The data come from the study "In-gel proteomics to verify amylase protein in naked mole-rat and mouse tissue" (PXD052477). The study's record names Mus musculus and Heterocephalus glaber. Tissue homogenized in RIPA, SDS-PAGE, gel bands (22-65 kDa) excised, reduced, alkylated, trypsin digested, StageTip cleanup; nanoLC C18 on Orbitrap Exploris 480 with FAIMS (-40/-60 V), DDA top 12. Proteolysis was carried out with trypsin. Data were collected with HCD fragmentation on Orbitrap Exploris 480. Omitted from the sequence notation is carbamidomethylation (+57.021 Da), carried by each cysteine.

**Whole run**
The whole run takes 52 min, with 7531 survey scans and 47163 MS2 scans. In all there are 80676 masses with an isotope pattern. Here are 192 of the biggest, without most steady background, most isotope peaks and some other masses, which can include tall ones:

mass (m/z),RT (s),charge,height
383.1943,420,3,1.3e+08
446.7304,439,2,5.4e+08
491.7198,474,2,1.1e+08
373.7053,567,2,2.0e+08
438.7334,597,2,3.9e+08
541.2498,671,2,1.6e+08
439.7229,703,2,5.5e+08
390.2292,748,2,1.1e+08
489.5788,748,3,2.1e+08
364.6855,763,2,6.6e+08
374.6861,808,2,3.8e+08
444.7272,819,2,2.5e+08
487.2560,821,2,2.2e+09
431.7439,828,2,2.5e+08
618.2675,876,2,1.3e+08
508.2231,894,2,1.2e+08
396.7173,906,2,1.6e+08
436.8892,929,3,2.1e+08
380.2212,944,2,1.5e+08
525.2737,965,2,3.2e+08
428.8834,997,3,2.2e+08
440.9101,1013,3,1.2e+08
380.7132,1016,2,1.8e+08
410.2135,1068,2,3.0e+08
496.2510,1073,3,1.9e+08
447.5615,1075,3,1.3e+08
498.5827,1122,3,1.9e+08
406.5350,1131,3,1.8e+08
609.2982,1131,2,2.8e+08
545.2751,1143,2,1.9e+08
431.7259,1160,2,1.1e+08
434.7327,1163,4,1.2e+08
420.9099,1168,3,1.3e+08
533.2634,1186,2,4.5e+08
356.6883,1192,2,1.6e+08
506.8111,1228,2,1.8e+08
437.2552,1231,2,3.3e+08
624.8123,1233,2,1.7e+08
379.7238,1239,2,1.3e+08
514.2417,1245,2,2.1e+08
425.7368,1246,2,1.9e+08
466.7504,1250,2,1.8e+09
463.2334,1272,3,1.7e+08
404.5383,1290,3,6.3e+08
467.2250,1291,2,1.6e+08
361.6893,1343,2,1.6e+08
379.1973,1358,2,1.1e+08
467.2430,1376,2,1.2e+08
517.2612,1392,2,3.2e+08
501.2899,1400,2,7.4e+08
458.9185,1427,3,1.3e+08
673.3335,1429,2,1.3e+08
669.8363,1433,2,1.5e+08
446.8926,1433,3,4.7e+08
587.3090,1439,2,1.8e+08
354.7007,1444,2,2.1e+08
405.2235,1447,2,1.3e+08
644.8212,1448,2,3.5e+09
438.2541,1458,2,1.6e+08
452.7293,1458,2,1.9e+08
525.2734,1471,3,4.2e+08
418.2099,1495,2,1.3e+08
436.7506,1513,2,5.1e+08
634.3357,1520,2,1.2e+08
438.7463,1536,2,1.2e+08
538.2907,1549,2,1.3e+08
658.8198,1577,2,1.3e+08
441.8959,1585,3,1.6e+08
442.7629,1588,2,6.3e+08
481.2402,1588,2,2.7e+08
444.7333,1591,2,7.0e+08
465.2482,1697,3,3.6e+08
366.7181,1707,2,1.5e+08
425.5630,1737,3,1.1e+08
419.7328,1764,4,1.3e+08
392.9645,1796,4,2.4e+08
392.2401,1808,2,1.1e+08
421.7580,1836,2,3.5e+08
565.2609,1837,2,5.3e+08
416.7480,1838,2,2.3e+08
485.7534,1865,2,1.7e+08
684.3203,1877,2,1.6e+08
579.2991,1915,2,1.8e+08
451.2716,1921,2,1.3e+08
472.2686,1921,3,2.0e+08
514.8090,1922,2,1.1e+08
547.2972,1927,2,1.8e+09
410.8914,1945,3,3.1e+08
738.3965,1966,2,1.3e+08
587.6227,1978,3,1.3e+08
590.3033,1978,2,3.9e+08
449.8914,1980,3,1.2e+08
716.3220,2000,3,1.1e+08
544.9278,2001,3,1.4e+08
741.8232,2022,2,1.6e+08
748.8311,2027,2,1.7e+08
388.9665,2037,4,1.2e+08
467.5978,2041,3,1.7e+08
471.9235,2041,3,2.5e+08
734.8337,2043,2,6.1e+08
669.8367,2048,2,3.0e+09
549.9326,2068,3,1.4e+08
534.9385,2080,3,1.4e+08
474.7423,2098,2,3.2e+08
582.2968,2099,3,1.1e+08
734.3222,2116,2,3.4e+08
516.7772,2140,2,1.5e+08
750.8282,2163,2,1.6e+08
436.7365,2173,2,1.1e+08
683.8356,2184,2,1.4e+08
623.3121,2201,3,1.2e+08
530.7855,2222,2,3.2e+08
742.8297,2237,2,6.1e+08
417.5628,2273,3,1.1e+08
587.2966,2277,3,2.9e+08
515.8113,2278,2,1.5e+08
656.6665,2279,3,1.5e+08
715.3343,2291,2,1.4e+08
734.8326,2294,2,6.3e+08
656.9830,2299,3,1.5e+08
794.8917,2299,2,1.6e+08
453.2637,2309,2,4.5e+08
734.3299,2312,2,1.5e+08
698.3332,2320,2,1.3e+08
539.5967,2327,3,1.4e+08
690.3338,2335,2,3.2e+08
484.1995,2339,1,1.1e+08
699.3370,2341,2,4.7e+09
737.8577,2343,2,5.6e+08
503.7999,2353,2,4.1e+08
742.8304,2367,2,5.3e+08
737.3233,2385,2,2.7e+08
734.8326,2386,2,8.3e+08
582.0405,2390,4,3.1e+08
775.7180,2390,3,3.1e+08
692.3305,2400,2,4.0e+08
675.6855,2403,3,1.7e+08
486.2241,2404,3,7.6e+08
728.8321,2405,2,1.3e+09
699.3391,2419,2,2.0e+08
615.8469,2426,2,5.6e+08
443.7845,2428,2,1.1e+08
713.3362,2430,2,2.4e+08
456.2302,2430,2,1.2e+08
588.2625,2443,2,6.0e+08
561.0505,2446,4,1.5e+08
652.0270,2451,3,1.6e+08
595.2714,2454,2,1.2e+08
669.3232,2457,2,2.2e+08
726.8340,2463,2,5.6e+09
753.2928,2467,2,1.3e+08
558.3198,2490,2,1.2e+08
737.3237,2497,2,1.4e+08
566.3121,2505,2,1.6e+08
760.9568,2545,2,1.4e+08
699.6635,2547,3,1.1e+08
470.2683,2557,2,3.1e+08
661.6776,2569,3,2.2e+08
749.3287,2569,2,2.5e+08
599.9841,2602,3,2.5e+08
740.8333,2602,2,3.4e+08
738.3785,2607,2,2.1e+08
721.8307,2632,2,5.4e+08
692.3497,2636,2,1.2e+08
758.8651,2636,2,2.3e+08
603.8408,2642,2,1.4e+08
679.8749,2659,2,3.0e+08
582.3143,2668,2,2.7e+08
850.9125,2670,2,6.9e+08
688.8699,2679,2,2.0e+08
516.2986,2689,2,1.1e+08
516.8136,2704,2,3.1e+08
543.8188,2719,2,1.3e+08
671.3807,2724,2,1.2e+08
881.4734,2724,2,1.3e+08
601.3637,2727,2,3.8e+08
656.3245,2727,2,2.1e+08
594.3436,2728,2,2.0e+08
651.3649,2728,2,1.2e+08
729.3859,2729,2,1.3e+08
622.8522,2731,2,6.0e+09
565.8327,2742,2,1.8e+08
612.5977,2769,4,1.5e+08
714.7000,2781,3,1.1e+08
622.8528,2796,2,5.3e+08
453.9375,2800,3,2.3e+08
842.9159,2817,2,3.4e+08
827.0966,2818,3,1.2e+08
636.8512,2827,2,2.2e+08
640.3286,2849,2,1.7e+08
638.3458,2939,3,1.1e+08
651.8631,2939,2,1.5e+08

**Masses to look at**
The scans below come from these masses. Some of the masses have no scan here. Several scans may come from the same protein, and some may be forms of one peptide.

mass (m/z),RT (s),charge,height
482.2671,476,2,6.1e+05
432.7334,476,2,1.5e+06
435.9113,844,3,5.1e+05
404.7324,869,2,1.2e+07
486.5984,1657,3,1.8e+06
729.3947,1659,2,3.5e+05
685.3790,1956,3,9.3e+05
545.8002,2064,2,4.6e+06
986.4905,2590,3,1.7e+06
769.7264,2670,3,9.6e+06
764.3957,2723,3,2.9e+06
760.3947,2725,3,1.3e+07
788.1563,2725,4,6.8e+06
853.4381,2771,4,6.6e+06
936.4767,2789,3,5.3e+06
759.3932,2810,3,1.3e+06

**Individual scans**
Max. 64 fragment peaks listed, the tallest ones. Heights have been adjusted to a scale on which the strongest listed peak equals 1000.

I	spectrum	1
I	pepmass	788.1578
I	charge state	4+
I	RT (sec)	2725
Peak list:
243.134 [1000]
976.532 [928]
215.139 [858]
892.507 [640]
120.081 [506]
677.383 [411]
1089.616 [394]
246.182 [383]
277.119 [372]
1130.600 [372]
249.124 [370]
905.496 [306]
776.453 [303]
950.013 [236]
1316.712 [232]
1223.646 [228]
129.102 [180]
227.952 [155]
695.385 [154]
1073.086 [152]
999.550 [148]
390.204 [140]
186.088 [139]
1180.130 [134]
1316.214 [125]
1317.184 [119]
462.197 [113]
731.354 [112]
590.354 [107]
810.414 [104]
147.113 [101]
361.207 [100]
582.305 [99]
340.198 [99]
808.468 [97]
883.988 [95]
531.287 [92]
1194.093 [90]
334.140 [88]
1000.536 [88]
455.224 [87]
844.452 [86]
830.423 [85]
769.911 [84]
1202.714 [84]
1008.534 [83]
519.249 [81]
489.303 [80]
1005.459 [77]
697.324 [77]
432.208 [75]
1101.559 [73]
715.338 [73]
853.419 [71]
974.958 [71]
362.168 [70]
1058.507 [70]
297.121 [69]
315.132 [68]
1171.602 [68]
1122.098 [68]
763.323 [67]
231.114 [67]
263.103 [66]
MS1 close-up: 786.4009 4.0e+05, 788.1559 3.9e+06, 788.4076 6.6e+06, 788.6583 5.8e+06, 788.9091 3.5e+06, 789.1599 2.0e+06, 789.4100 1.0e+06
Annotation:
147.113  y1+
246.182  y2+
361.207  y3+
489.303  y4+
590.354  y5+
677.383  y6+
776.453  y7+
905.496  y8+
976.532  y9+
1089.616  y10+
1202.714  y11+
892.507  y16++
950.013  y17++
999.550  y18++
1073.086  y19++
1130.600  y20++
1180.130  y21++
1223.646  y22++
243.134  b2+
390.204  b3+
519.249  b4+
1005.459  b9+
853.419  b15++
129.102  y1-H2O+
883.988  y16-NH3++
215.139  a2+
186.088  int GQ
249.124  int EF-CO
263.103  int DF
277.119  int EF
297.121  int EGQ-H2O
315.132  int EGQ
334.140  int FEG
340.198  int PNK
432.208  int STKD
455.224  int DPNK
462.197  int FEGQ
582.305  int PNKQN
695.385  int PNKQNL
120.081  imm. F
Plausible peptides:
1) IEFEGQSVDFVDPNKQNLIAEVSTKDVK, probability 99%

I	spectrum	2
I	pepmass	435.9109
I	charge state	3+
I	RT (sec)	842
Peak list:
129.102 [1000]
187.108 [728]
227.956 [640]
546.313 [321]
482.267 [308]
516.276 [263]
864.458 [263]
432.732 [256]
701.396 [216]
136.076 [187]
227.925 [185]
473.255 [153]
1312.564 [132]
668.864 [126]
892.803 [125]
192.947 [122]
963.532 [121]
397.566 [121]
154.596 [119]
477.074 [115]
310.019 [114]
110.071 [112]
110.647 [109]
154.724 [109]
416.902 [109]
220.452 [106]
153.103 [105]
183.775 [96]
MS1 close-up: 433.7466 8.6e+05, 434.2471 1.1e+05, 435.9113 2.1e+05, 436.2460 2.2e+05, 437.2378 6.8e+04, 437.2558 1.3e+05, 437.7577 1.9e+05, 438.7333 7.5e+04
Annotation:
516.276  y5+
701.396  y7+
864.458  y8+
432.732  y8++
963.532  y9+
482.267  y9++
546.313  y10++
397.566  y11+++
129.102  y1-H2O+
473.255  y9-H2O++
187.108  a2+
136.076  imm. Y
Plausible peptides:
1) DVKVYGKGNPTK, probability 90%

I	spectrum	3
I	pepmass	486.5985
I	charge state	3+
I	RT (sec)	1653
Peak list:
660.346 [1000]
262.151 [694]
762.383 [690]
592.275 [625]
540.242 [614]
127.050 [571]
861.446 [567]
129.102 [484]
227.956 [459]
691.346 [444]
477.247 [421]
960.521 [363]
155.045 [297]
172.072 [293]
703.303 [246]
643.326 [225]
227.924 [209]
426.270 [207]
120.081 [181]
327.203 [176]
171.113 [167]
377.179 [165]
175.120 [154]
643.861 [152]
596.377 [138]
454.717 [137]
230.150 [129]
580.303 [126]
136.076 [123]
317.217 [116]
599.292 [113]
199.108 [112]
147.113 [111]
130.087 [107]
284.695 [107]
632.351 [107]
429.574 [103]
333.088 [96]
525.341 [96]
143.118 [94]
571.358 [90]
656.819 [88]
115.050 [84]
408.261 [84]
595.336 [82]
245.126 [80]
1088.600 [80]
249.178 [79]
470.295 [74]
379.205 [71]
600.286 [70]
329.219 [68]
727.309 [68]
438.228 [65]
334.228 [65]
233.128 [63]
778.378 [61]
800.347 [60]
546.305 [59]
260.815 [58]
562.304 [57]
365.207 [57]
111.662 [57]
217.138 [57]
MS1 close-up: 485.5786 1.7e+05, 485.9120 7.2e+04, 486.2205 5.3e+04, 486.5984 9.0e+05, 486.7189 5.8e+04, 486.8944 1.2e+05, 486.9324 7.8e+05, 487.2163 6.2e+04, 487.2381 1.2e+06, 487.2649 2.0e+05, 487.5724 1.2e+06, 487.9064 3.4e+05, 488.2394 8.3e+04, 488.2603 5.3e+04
Annotation:
147.113  y1+
317.217  y3+
477.247  y4+
592.275  y5+
691.346  y6+
762.383  y7+
861.446  y8+
960.521  y9+
1088.600  y10+
595.336  y11++
643.861  y12++
429.574  y12+++
172.072  b2+
129.102  y1-H2O+
130.087  y1-NH3+
155.045  b2-NH3+
580.303  b6-NH3+
327.203  int PTK
329.219  int TKV
333.088  int DCG
426.270  int PTKV
525.341  int PTKVV
596.377  int PTKVVA
Plausible peptides:
1) GNPTKVVAVDCGIK, probability 99%
Another precursor seems to contribute: FLRENPYYDSR, 3+, precursor 487.24. Ions: y1+ 175.120, y2+ 262.151, y3+ 377.179, y4+ 540.242, b4+ 546.305, b5+ 660.346, y5+ 703.303

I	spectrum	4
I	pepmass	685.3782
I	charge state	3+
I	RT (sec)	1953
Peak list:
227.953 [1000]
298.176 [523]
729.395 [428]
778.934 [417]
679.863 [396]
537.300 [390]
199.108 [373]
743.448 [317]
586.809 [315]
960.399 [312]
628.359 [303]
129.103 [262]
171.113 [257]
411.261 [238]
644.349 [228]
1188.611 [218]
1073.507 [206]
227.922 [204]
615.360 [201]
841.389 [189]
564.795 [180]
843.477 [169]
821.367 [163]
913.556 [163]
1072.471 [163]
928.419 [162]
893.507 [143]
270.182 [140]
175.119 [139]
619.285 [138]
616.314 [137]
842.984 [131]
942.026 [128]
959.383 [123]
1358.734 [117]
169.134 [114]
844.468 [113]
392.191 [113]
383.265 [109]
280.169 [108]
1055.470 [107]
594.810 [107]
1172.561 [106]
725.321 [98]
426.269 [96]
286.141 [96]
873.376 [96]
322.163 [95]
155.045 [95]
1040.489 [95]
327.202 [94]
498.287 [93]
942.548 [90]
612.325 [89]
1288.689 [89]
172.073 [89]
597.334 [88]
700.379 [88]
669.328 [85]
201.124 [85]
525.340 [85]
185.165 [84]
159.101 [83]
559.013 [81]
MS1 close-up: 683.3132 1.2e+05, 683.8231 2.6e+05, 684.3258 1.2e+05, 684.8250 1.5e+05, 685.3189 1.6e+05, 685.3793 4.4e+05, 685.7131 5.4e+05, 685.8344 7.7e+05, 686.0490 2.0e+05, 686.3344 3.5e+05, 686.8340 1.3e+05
Compared with scan 3, this peptide measures about 596.34 Da heavier. Recurring here: scan 3's b2+. Moved by the same mass, divided by the ion's charge: scan 3's y1+ to 743.448 (y6+ here), y3+ to 913.556 (y8+ here), y5+ to 1188.611 (y10+ here), y7+ to 1358.734 (y12+ here), y11++ to 893.507 (y16++ here).
Annotation:
175.119  y1+
615.360  y5+
743.448  y6+
913.556  y8+
537.300  y9++
1188.611  y10+
594.810  y10++
644.349  y11++
1358.734  y12+
679.863  y12++
729.395  y13++
778.934  y14++
842.984  y15++
893.507  y16++
942.026  y17++
628.359  y17+++
172.073  b2+
597.334  b6+
155.045  b2-NH3+
270.182  int VVA
286.141  int AVD
327.202  int PTK
426.269  int PTKV
525.340  int PTKVV
Plausible peptides:
1) GNPTKVVAVDCGIKNNVIR, probability 99%

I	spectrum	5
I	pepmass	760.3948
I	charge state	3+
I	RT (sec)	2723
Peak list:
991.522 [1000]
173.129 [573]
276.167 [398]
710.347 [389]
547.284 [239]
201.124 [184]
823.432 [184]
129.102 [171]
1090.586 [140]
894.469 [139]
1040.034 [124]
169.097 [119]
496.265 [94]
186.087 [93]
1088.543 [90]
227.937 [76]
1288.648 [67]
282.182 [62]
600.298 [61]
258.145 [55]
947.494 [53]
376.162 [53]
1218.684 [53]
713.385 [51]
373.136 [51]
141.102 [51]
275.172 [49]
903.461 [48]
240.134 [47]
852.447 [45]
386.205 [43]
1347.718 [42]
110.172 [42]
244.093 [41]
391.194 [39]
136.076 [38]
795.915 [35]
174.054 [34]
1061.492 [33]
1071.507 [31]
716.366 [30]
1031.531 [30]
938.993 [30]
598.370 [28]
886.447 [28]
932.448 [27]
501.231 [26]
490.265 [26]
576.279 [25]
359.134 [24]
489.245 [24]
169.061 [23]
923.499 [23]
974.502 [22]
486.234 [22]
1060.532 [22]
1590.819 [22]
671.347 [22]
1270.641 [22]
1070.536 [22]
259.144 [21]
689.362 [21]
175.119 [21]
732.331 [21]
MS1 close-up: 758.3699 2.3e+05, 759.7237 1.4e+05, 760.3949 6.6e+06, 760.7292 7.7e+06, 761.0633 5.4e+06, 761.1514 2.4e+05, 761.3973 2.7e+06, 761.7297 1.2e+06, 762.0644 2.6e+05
Annotation:
175.119  y1+
276.167  y2+
391.194  y3+
490.265  y4+
547.284  y5+
710.347  y6+
823.432  y7+
894.469  y8+
991.522  y9+
496.265  y9++
1090.586  y10+
1218.684  y11+
1347.718  y12+
1590.819  y14+
795.915  y14++
852.447  y15++
947.494  y16++
1040.034  y18++
201.124  b2+
258.145  b3+
386.205  b4+
576.279  b5+
689.362  b6+
932.448  b8+
1061.492  b9+
1288.648  b11+
974.502  y9-NH3+
240.134  b3-H2O+
671.347  b6-H2O+
1270.641  b11-H2O+
886.447  b16-H2O++
173.129  a2+
141.102  int PA-CO
169.097  int PA
186.087  int GQ
244.093  int NE
282.182  int PAI
373.136  int NEE
376.162  int GQW(kyn)
489.245  int LGQW(kyn)
501.231  int NEEK
136.076  imm. Y
Plausible peptides:
1) SLGQW(kyn)LNEEKVPAIYGVDTR, probability 90%

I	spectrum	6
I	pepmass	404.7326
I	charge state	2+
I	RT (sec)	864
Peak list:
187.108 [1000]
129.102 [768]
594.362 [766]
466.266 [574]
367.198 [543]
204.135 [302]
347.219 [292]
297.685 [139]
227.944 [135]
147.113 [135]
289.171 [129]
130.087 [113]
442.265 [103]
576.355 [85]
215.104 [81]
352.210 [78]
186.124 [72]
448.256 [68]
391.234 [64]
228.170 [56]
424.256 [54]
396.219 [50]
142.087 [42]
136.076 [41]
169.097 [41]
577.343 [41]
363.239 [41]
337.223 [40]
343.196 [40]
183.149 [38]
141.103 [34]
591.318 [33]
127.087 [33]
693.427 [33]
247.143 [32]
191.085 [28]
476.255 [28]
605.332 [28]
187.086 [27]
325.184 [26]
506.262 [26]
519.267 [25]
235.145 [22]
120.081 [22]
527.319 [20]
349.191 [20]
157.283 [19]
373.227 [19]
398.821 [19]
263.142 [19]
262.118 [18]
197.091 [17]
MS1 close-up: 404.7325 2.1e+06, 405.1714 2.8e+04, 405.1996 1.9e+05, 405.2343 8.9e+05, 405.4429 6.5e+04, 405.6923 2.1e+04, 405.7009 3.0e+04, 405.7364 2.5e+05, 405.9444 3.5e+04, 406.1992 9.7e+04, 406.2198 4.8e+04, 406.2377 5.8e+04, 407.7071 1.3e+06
Relative to scan 2, the neutral mass is about 497.26 Da lighter. Moved by the same mass, divided by the ion's charge: that scan's y7+ to 204.135 (y2+ here), y8+ to 367.198 (y3+ here), y9+ to 466.266 (y4+ here), y10++ to 297.685 (y5++ here).
Annotation:
147.113  y1+
204.135  y2+
367.198  y3+
466.266  y4+
594.362  y5+
297.685  y5++
693.427  y6+
347.219  y6++
215.104  b2+
343.196  b3+
442.265  b4+
605.332  b5+
129.102  y1-H2O+
130.087  y1-NH3+
186.124  y2-H2O+
448.256  y4-H2O+
289.171  y5-NH3++
197.091  b2-H2O+
325.184  b3-H2O+
424.256  b4-H2O+
187.108  a2+
396.219  p-NH3++
228.170  int VK
235.145  int VY-CO
263.142  int VY
391.234  int KVY
136.076  imm. Y
Plausible peptides:
1) DVKVYGK, probability 99%

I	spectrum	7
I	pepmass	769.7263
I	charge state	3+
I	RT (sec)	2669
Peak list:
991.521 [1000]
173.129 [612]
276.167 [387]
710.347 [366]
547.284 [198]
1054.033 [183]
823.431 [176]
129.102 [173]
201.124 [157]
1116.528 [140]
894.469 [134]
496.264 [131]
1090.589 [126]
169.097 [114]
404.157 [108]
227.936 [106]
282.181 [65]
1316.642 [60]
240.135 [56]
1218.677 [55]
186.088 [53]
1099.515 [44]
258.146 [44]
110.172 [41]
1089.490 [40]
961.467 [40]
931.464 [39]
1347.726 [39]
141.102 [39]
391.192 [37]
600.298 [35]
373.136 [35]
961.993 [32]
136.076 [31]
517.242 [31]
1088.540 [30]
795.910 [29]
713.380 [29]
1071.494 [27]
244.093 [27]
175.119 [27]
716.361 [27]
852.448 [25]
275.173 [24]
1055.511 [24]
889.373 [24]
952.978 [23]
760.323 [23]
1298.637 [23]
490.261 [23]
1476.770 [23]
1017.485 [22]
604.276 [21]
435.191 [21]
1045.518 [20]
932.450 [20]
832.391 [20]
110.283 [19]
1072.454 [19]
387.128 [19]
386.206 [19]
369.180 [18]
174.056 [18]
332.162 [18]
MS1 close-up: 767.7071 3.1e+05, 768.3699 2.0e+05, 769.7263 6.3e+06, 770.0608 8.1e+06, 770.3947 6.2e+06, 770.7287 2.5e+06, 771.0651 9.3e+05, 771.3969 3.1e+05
Relative to scan 5, the neutral mass is about 27.99 Da heavier. Shared peaks include scan 5's y8+, y9+, y9++, y10+, y11+, y12+, y14++ and y15++. Shifted by that mass, divided by the ion's charge: that scan's b5+ to 604.276, b9+ to 1089.490, b11+ to 1316.642, y18++ to 1054.033.
Annotation:
175.119  y1+
276.167  y2+
391.192  y3+
490.261  y4+
547.284  y5+
710.347  y6+
823.431  y7+
894.469  y8+
991.521  y9+
496.264  y9++
1090.589  y10+
1218.677  y11+
1347.726  y12+
1476.770  y13+
795.910  y14++
852.448  y15++
1054.033  y18++
201.124  b2+
258.146  b3+
386.206  b4+
604.276  b5+
1089.490  b9+
1316.642  b11+
952.978  y16-NH3++
1045.518  y18-NH3++
240.135  b3-H2O+
369.180  b4-NH3+
1072.454  b9-NH3+
1298.637  b11-H2O+
173.129  a2+
141.102  int PA-CO
169.097  int PA
186.088  int GQ
244.093  int NE
282.181  int PAI
332.162  int W(diox)L
373.136  int NEE
404.157  int GQW(diox)
517.242  int LGQW(diox)
136.076  imm. Y
Plausible peptides:
1) SLGQW(diox)LNEEKVPAIYGVDTR, probability 90%

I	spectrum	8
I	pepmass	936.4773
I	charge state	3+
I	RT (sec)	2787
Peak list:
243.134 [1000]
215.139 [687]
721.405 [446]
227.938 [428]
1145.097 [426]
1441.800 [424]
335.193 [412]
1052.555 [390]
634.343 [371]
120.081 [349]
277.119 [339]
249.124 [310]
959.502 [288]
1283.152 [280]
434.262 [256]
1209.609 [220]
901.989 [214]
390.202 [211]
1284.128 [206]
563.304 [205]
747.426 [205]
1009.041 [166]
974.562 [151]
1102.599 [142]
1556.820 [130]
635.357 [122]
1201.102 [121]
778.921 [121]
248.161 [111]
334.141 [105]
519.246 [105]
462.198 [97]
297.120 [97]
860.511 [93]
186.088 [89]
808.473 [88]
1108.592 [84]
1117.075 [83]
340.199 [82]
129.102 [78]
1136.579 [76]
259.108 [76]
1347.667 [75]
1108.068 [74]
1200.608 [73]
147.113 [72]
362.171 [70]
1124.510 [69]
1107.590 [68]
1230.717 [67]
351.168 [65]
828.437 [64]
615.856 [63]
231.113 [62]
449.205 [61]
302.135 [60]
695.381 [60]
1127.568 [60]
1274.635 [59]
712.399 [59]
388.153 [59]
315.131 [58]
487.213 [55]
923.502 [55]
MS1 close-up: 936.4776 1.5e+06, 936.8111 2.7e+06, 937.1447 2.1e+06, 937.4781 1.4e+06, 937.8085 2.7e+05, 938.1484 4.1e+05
Against scan 1, this peptide measures about 342.19 Da lighter. Shared peaks include scan 1's b2+, b3+, b4+ and y1+. Moved by the same mass: that scan's y5+ to 248.161 (y2+ here), y6+ to 335.193 (y3+ here), y7+ to 434.262 (y4+ here), y8+ to 563.304 (y5+ here), y9+ to 634.343 (y6+ here).
Annotation:
147.113  y1+
248.161  y2+
335.193  y3+
434.262  y4+
563.304  y5+
634.343  y6+
747.426  y7+
860.511  y8+
974.562  y9+
1230.717  y11+
615.856  y11++
1441.800  y13+
721.405  y13++
1556.820  y14+
778.921  y14++
901.989  y16++
959.502  y17++
1009.041  y18++
1052.555  y19++
1145.097  y21++
1209.609  y22++
1283.152  y23++
1347.667  y24++
243.134  b2+
390.202  b3+
519.246  b4+
129.102  y1-H2O+
712.399  y13-H2O++
1108.068  y20-NH3++
1136.579  y21-NH3++
1200.608  y22-H2O++
1201.102  y22-NH3++
1274.635  y23-NH3++
215.139  a2+
186.088  int GQ
249.124  int EF-CO
259.108  int EF-H2O
277.119  int EF
297.120  int EGQ-H2O
302.135  int SVD
315.131  int EGQ
334.141  int FEG
340.199  int PNK
362.171  int VDF
449.205  int SVDF
462.198  int FEGQ
695.381  int PNKQNL
120.081  imm. F
Plausible peptides:
1) IEFEGQSVDFVDPNKQNLIAEVSTK, probability 99%

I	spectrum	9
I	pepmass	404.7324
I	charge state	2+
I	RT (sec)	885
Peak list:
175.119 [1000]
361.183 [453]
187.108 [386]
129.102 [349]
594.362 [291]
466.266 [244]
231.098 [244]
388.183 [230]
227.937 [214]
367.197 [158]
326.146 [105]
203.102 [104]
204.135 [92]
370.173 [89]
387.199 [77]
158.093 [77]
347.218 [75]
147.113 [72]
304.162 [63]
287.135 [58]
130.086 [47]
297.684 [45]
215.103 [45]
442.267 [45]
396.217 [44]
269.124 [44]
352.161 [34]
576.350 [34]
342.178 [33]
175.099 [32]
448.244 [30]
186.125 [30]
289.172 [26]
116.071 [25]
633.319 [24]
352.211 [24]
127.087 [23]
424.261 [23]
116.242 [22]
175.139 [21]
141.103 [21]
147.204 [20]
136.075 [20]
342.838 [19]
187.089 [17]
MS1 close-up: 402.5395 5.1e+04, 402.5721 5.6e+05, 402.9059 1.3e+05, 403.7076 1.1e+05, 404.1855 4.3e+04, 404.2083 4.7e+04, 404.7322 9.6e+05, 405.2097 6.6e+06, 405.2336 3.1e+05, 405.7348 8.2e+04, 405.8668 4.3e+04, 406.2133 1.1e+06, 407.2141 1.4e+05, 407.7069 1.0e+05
The same precursor as scan 6 and at about the same time. The peaks in common include that scan's b4+, y1+, y2+, y3+, y4+, y5+, y5++ and y6++.
Annotation:
147.113  y1+
204.135  y2+
367.197  y3+
466.266  y4+
594.362  y5+
297.684  y5++
347.218  y6++
215.103  b2+
442.267  b4+
129.102  y1-H2O+
130.086  y1-NH3+
186.125  y2-H2O+
289.172  y5-NH3++
187.108  a2+
396.217  p-NH3++
136.075  imm. Y
Plausible peptides:
1) DVKVYGK, probability 99%

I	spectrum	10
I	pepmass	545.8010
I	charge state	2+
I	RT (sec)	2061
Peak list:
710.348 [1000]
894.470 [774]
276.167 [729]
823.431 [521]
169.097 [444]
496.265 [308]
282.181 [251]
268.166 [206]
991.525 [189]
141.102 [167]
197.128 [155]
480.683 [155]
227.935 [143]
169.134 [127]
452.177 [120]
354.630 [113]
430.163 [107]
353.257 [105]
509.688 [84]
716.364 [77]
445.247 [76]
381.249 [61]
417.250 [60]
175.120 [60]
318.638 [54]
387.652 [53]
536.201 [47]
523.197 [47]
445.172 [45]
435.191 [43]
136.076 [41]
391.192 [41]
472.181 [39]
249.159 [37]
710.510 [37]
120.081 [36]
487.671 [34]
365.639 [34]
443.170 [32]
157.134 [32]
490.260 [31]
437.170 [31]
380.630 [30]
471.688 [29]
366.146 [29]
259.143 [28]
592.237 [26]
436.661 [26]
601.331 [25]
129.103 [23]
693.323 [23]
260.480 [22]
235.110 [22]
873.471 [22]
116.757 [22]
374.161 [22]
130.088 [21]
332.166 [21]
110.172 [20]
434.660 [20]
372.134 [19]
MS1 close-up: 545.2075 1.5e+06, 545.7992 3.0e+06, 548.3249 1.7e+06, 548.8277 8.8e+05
Relative to scan 5, this peptide measures about 1188.58 Da lighter. Shared peaks include scan 5's y2+, y3+, y4+, y6+, y7+, y8+, y9+ and y9++.
Annotation:
175.120  y1+
276.167  y2+
391.192  y3+
490.260  y4+
710.348  y6+
823.431  y7+
894.470  y8+
991.525  y9+
496.265  y9++
197.128  b2+
268.166  b3+
381.249  b4+
601.331  b6+
259.143  y2-NH3+
374.161  y3-NH3+
693.323  y6-NH3+
169.134  a2+
353.257  a4+
141.102  int PA-CO
169.097  int PA
282.181  int PAI
435.191  int YGVD
445.247  int PAIY
136.076  imm. Y
Plausible peptides:
1) VPAIYGVDTR, probability 99%

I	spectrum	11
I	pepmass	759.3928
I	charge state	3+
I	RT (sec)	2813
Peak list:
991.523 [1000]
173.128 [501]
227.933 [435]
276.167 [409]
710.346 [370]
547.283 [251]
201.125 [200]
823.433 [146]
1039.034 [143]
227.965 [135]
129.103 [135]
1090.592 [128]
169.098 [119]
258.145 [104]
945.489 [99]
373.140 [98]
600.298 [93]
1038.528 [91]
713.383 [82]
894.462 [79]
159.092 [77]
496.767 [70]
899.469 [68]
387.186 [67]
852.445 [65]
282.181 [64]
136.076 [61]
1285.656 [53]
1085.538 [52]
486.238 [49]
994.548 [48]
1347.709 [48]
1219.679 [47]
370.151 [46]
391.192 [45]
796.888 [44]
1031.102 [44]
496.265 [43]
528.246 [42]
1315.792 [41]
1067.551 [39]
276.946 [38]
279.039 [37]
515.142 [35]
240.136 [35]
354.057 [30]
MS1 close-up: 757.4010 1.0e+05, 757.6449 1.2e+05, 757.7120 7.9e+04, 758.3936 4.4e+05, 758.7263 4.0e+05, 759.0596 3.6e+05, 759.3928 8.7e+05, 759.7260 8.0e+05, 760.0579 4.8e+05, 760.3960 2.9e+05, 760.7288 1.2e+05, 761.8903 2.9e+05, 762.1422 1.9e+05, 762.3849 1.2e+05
Against scan 5, the neutral mass is about 3.01 Da lighter. Recurring here: that scan's y6+, y7+, y8+, y9+, y9++, y10+, y12+ and y15++. Moved by the same mass, divided by the ion's charge: that scan's b11+ to 1285.656, y18++ to 1038.528.
Annotation:
276.167  y2+
391.192  y3+
547.283  y5+
710.346  y6+
823.433  y7+
894.462  y8+
991.523  y9+
496.265  y9++
1090.592  y10+
1347.709  y12+
852.445  y15++
945.489  y16++
1038.528  y18++
201.125  b2+
258.145  b3+
387.186  b4+
1285.656  b11+
240.136  b3-H2O+
173.128  a2+
169.098  int PA
282.181  int PAI
486.238  int LGQ(deam)W
136.076  imm. Y
159.092  imm. W
1039.034  y18++ 13C
Plausible peptides:
1) SLGQ(deam)WLNEEKVPAIYGVDTR, probability 99%

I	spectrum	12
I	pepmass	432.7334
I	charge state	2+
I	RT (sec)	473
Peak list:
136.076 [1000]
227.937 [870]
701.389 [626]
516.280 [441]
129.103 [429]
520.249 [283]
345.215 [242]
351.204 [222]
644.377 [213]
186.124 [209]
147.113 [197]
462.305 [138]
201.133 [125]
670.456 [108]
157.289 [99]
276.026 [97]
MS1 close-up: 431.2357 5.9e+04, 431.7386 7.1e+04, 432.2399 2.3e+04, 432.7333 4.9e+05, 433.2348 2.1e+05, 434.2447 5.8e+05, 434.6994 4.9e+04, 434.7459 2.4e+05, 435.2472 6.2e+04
Annotation:
147.113  y1+
345.215  y3+
516.280  y5+
644.377  y6+
701.389  y7+
351.204  y7++
520.249  b5+
129.103  y1-H2O+
186.124  int GK
136.076  imm. Y
Plausible peptides:
1) YGKGNPTK, probability 99%

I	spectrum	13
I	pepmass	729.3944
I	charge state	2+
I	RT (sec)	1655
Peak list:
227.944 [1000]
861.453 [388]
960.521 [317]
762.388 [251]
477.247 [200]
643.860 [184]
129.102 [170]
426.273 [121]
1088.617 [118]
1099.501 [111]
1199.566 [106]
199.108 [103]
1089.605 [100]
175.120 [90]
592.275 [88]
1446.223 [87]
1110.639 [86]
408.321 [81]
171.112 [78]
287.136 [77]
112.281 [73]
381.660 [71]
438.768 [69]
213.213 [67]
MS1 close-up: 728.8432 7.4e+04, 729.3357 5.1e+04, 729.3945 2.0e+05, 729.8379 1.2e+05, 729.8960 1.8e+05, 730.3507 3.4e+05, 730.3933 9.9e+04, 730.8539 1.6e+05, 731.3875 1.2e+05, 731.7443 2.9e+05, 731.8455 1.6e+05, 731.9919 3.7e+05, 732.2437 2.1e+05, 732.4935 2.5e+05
Same neutral mass as scan 3, at another charge and at about the same time. Shared peaks include scan 3's y4+, y5+, y7+, y8+, y9+, y10+ and y12++.
Annotation:
477.247  y4+
592.275  y5+
762.388  y7+
861.453  y8+
960.521  y9+
1088.617  y10+
643.860  y12++
129.102  y1-H2O+
426.273  int PTKV
Plausible peptides:
1) GNPTKVVAVDCGIK, probability 99%

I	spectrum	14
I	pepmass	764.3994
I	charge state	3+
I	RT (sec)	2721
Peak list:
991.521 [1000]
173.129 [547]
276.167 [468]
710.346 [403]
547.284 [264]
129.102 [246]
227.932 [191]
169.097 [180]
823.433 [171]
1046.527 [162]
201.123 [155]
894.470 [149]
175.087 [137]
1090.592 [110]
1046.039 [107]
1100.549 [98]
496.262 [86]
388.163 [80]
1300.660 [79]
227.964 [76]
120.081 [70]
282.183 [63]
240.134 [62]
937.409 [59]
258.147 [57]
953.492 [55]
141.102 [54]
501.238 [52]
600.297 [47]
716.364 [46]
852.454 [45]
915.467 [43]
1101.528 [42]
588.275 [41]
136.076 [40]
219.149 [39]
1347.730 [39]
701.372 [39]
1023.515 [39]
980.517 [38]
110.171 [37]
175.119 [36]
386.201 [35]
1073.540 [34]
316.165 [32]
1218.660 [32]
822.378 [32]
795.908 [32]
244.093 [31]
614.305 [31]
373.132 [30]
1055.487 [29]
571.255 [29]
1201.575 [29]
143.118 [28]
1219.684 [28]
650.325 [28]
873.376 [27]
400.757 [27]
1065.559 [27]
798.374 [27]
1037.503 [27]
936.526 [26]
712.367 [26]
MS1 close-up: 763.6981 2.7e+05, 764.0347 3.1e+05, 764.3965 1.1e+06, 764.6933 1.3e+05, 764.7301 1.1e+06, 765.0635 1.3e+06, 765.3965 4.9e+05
Against scan 5, the neutral mass is about 12.01 Da heavier. The peaks in common include that scan's y7+, y8+, y9+, y9++, y10+, y12+, y14++ and y15++. Moved by the same mass, divided by the ion's charge: that scan's b11+ to 1300.660, y16++ to 953.492, y18++ to 1046.039.
Annotation:
175.119  y1+
276.167  y2+
547.284  y5+
710.346  y6+
823.433  y7+
894.470  y8+
991.521  y9+
496.262  y9++
1090.592  y10+
1347.730  y12+
795.908  y14++
852.454  y15++
953.492  y16++
1046.039  y18++
201.123  b2+
258.147  b3+
386.201  b4+
588.275  b5+
1201.575  b10+
1300.660  b11+
1037.503  y18-NH3++
240.134  b3-H2O+
571.255  b5-NH3+
798.374  b7-NH3+
1055.487  b9-H2O+
173.129  a2+
141.102  int PA-CO
169.097  int PA
244.093  int NE
282.183  int PAI
316.165  int W(ox)L
388.163  int GQW(ox)
136.076  imm. Y
Plausible peptides:
1) SLGQW(ox)LNEEKVPAIYGVDTR, probability 90%

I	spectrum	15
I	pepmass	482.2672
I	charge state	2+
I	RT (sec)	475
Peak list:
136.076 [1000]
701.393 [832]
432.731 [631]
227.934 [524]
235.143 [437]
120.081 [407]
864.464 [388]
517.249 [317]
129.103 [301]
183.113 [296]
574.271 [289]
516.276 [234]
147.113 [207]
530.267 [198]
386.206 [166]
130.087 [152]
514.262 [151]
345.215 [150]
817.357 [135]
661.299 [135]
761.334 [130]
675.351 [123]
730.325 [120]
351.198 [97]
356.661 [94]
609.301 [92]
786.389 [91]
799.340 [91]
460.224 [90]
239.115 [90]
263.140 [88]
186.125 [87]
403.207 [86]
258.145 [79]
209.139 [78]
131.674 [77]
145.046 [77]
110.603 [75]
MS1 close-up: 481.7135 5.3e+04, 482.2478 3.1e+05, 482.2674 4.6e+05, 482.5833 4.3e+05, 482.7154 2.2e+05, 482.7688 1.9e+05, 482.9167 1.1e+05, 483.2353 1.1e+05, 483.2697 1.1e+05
Compared with scan 12, this peptide measures about 99.07 Da heavier. The two peak together, so the shorter may have broken off the longer in the ion source. Shared peaks include that scan's y1+, y3+, y5+, y7+ and y7++.
Annotation:
147.113  y1+
345.215  y3+
516.276  y5+
701.393  y7+
351.198  y7++
864.464  y8+
432.731  y8++
263.140  b2+
129.103  y1-H2O+
130.087  y1-NH3+
235.143  a2+
186.125  int GK
136.076  imm. Y
Plausible peptides:
1) VYGKGNPTK, probability 95%

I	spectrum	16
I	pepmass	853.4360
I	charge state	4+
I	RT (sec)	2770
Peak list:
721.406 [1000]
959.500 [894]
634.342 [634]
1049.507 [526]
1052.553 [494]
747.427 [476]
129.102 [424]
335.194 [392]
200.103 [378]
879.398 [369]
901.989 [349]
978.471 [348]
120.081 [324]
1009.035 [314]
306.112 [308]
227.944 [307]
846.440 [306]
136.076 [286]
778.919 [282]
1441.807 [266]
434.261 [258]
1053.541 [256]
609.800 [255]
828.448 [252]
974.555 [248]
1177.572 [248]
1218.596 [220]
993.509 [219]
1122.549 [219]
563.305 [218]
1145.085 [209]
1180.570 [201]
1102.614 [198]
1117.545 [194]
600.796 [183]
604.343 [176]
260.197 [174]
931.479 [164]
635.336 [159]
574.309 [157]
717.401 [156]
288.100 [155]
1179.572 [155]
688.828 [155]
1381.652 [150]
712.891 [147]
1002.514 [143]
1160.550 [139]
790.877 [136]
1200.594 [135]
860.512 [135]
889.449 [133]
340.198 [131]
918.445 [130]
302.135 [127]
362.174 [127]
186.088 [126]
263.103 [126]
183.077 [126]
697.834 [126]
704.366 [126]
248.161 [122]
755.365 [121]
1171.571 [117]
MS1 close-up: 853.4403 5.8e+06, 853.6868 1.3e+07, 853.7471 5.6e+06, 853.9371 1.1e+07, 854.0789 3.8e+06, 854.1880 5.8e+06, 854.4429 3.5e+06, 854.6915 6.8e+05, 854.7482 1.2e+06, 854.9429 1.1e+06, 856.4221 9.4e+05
Compared with scan 8, the neutral mass is about 603.30 Da heavier. The peaks in common include that scan's y13+, y13++, y14++, y16++, y17++, y18++, y19++ and y21++. Moved by the same mass: scan 8's b2+ to 846.440 (b8+ here), b3+ to 993.509 (b9+ here), b4+ to 1122.549 (b10+ here).
Annotation:
248.161  y2+
335.194  y3+
434.261  y4+
563.305  y5+
634.342  y6+
747.427  y7+
860.512  y8+
974.555  y9+
1102.614  y10+
1441.807  y13+
721.406  y13++
778.919  y14++
828.448  y15++
901.989  y16++
959.500  y17++
1009.035  y18++
1052.553  y19++
1145.085  y21++
306.112  b3+
717.401  b7+
846.440  b8+
993.509  b9+
1122.549  b10+
1179.572  b11+
697.834  b13++
129.102  y1-H2O+
712.891  y13-NH3++
288.100  b3-H2O+
688.828  b13-H2O++
186.088  int GQ
263.103  int DF
302.135  int SVD
340.198  int PNK
362.174  int TM(ox)L
120.081  imm. F
1180.570  b11+ 13C
Plausible peptides:
1) GTM(ox)LGKIEFEGQSVDFVDPNKQNLIAEVSTK, probability 99%

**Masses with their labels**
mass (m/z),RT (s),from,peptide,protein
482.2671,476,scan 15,VYGKGNPTK,CPS1
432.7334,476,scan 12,YGKGNPTK,CPS1
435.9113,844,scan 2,DVKVYGKGNPTK,CPS1
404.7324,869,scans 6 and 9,DVKVYGK,CPS1
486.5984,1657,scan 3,GNPTKVVAVDCGIK,CPS1
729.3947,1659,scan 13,GNPTKVVAVDCGIK,CPS1
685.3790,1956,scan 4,GNPTKVVAVDCGIKNNVIR,CPS1
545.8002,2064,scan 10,VPAIYGVDTR,CPS1
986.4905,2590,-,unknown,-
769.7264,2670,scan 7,SLGQW(diox)LNEEKVPAIYGVDTR,CPS1
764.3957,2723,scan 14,SLGQW(ox)LNEEKVPAIYGVDTR,CPS1
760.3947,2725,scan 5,SLGQW(kyn)LNEEKVPAIYGVDTR,CPS1
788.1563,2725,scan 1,IEFEGQSVDFVDPNKQNLIAEVSTKDVK,CPS1
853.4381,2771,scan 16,GTM(ox)LGKIEFEGQSVDFVDPNKQNLIAEVSTK,CPS1
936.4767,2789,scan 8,IEFEGQSVDFVDPNKQNLIAEVSTK,CPS1
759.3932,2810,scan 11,SLGQ(deam)WLNEEKVPAIYGVDTR,CPS1

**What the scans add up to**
- Scans 1, 2, 3, 4, 5, 6, 7, 8, 9, 10, 11, 12, 13, 14, 15 and 16: 11 peptides of Carbamoyl-phosphate synthase [ammonia], mitochondrial (CPS1, A0A0P6J923, Heterocephalus glaber). These scans cover residues 149-168 and 178-234 of its 1501 residues.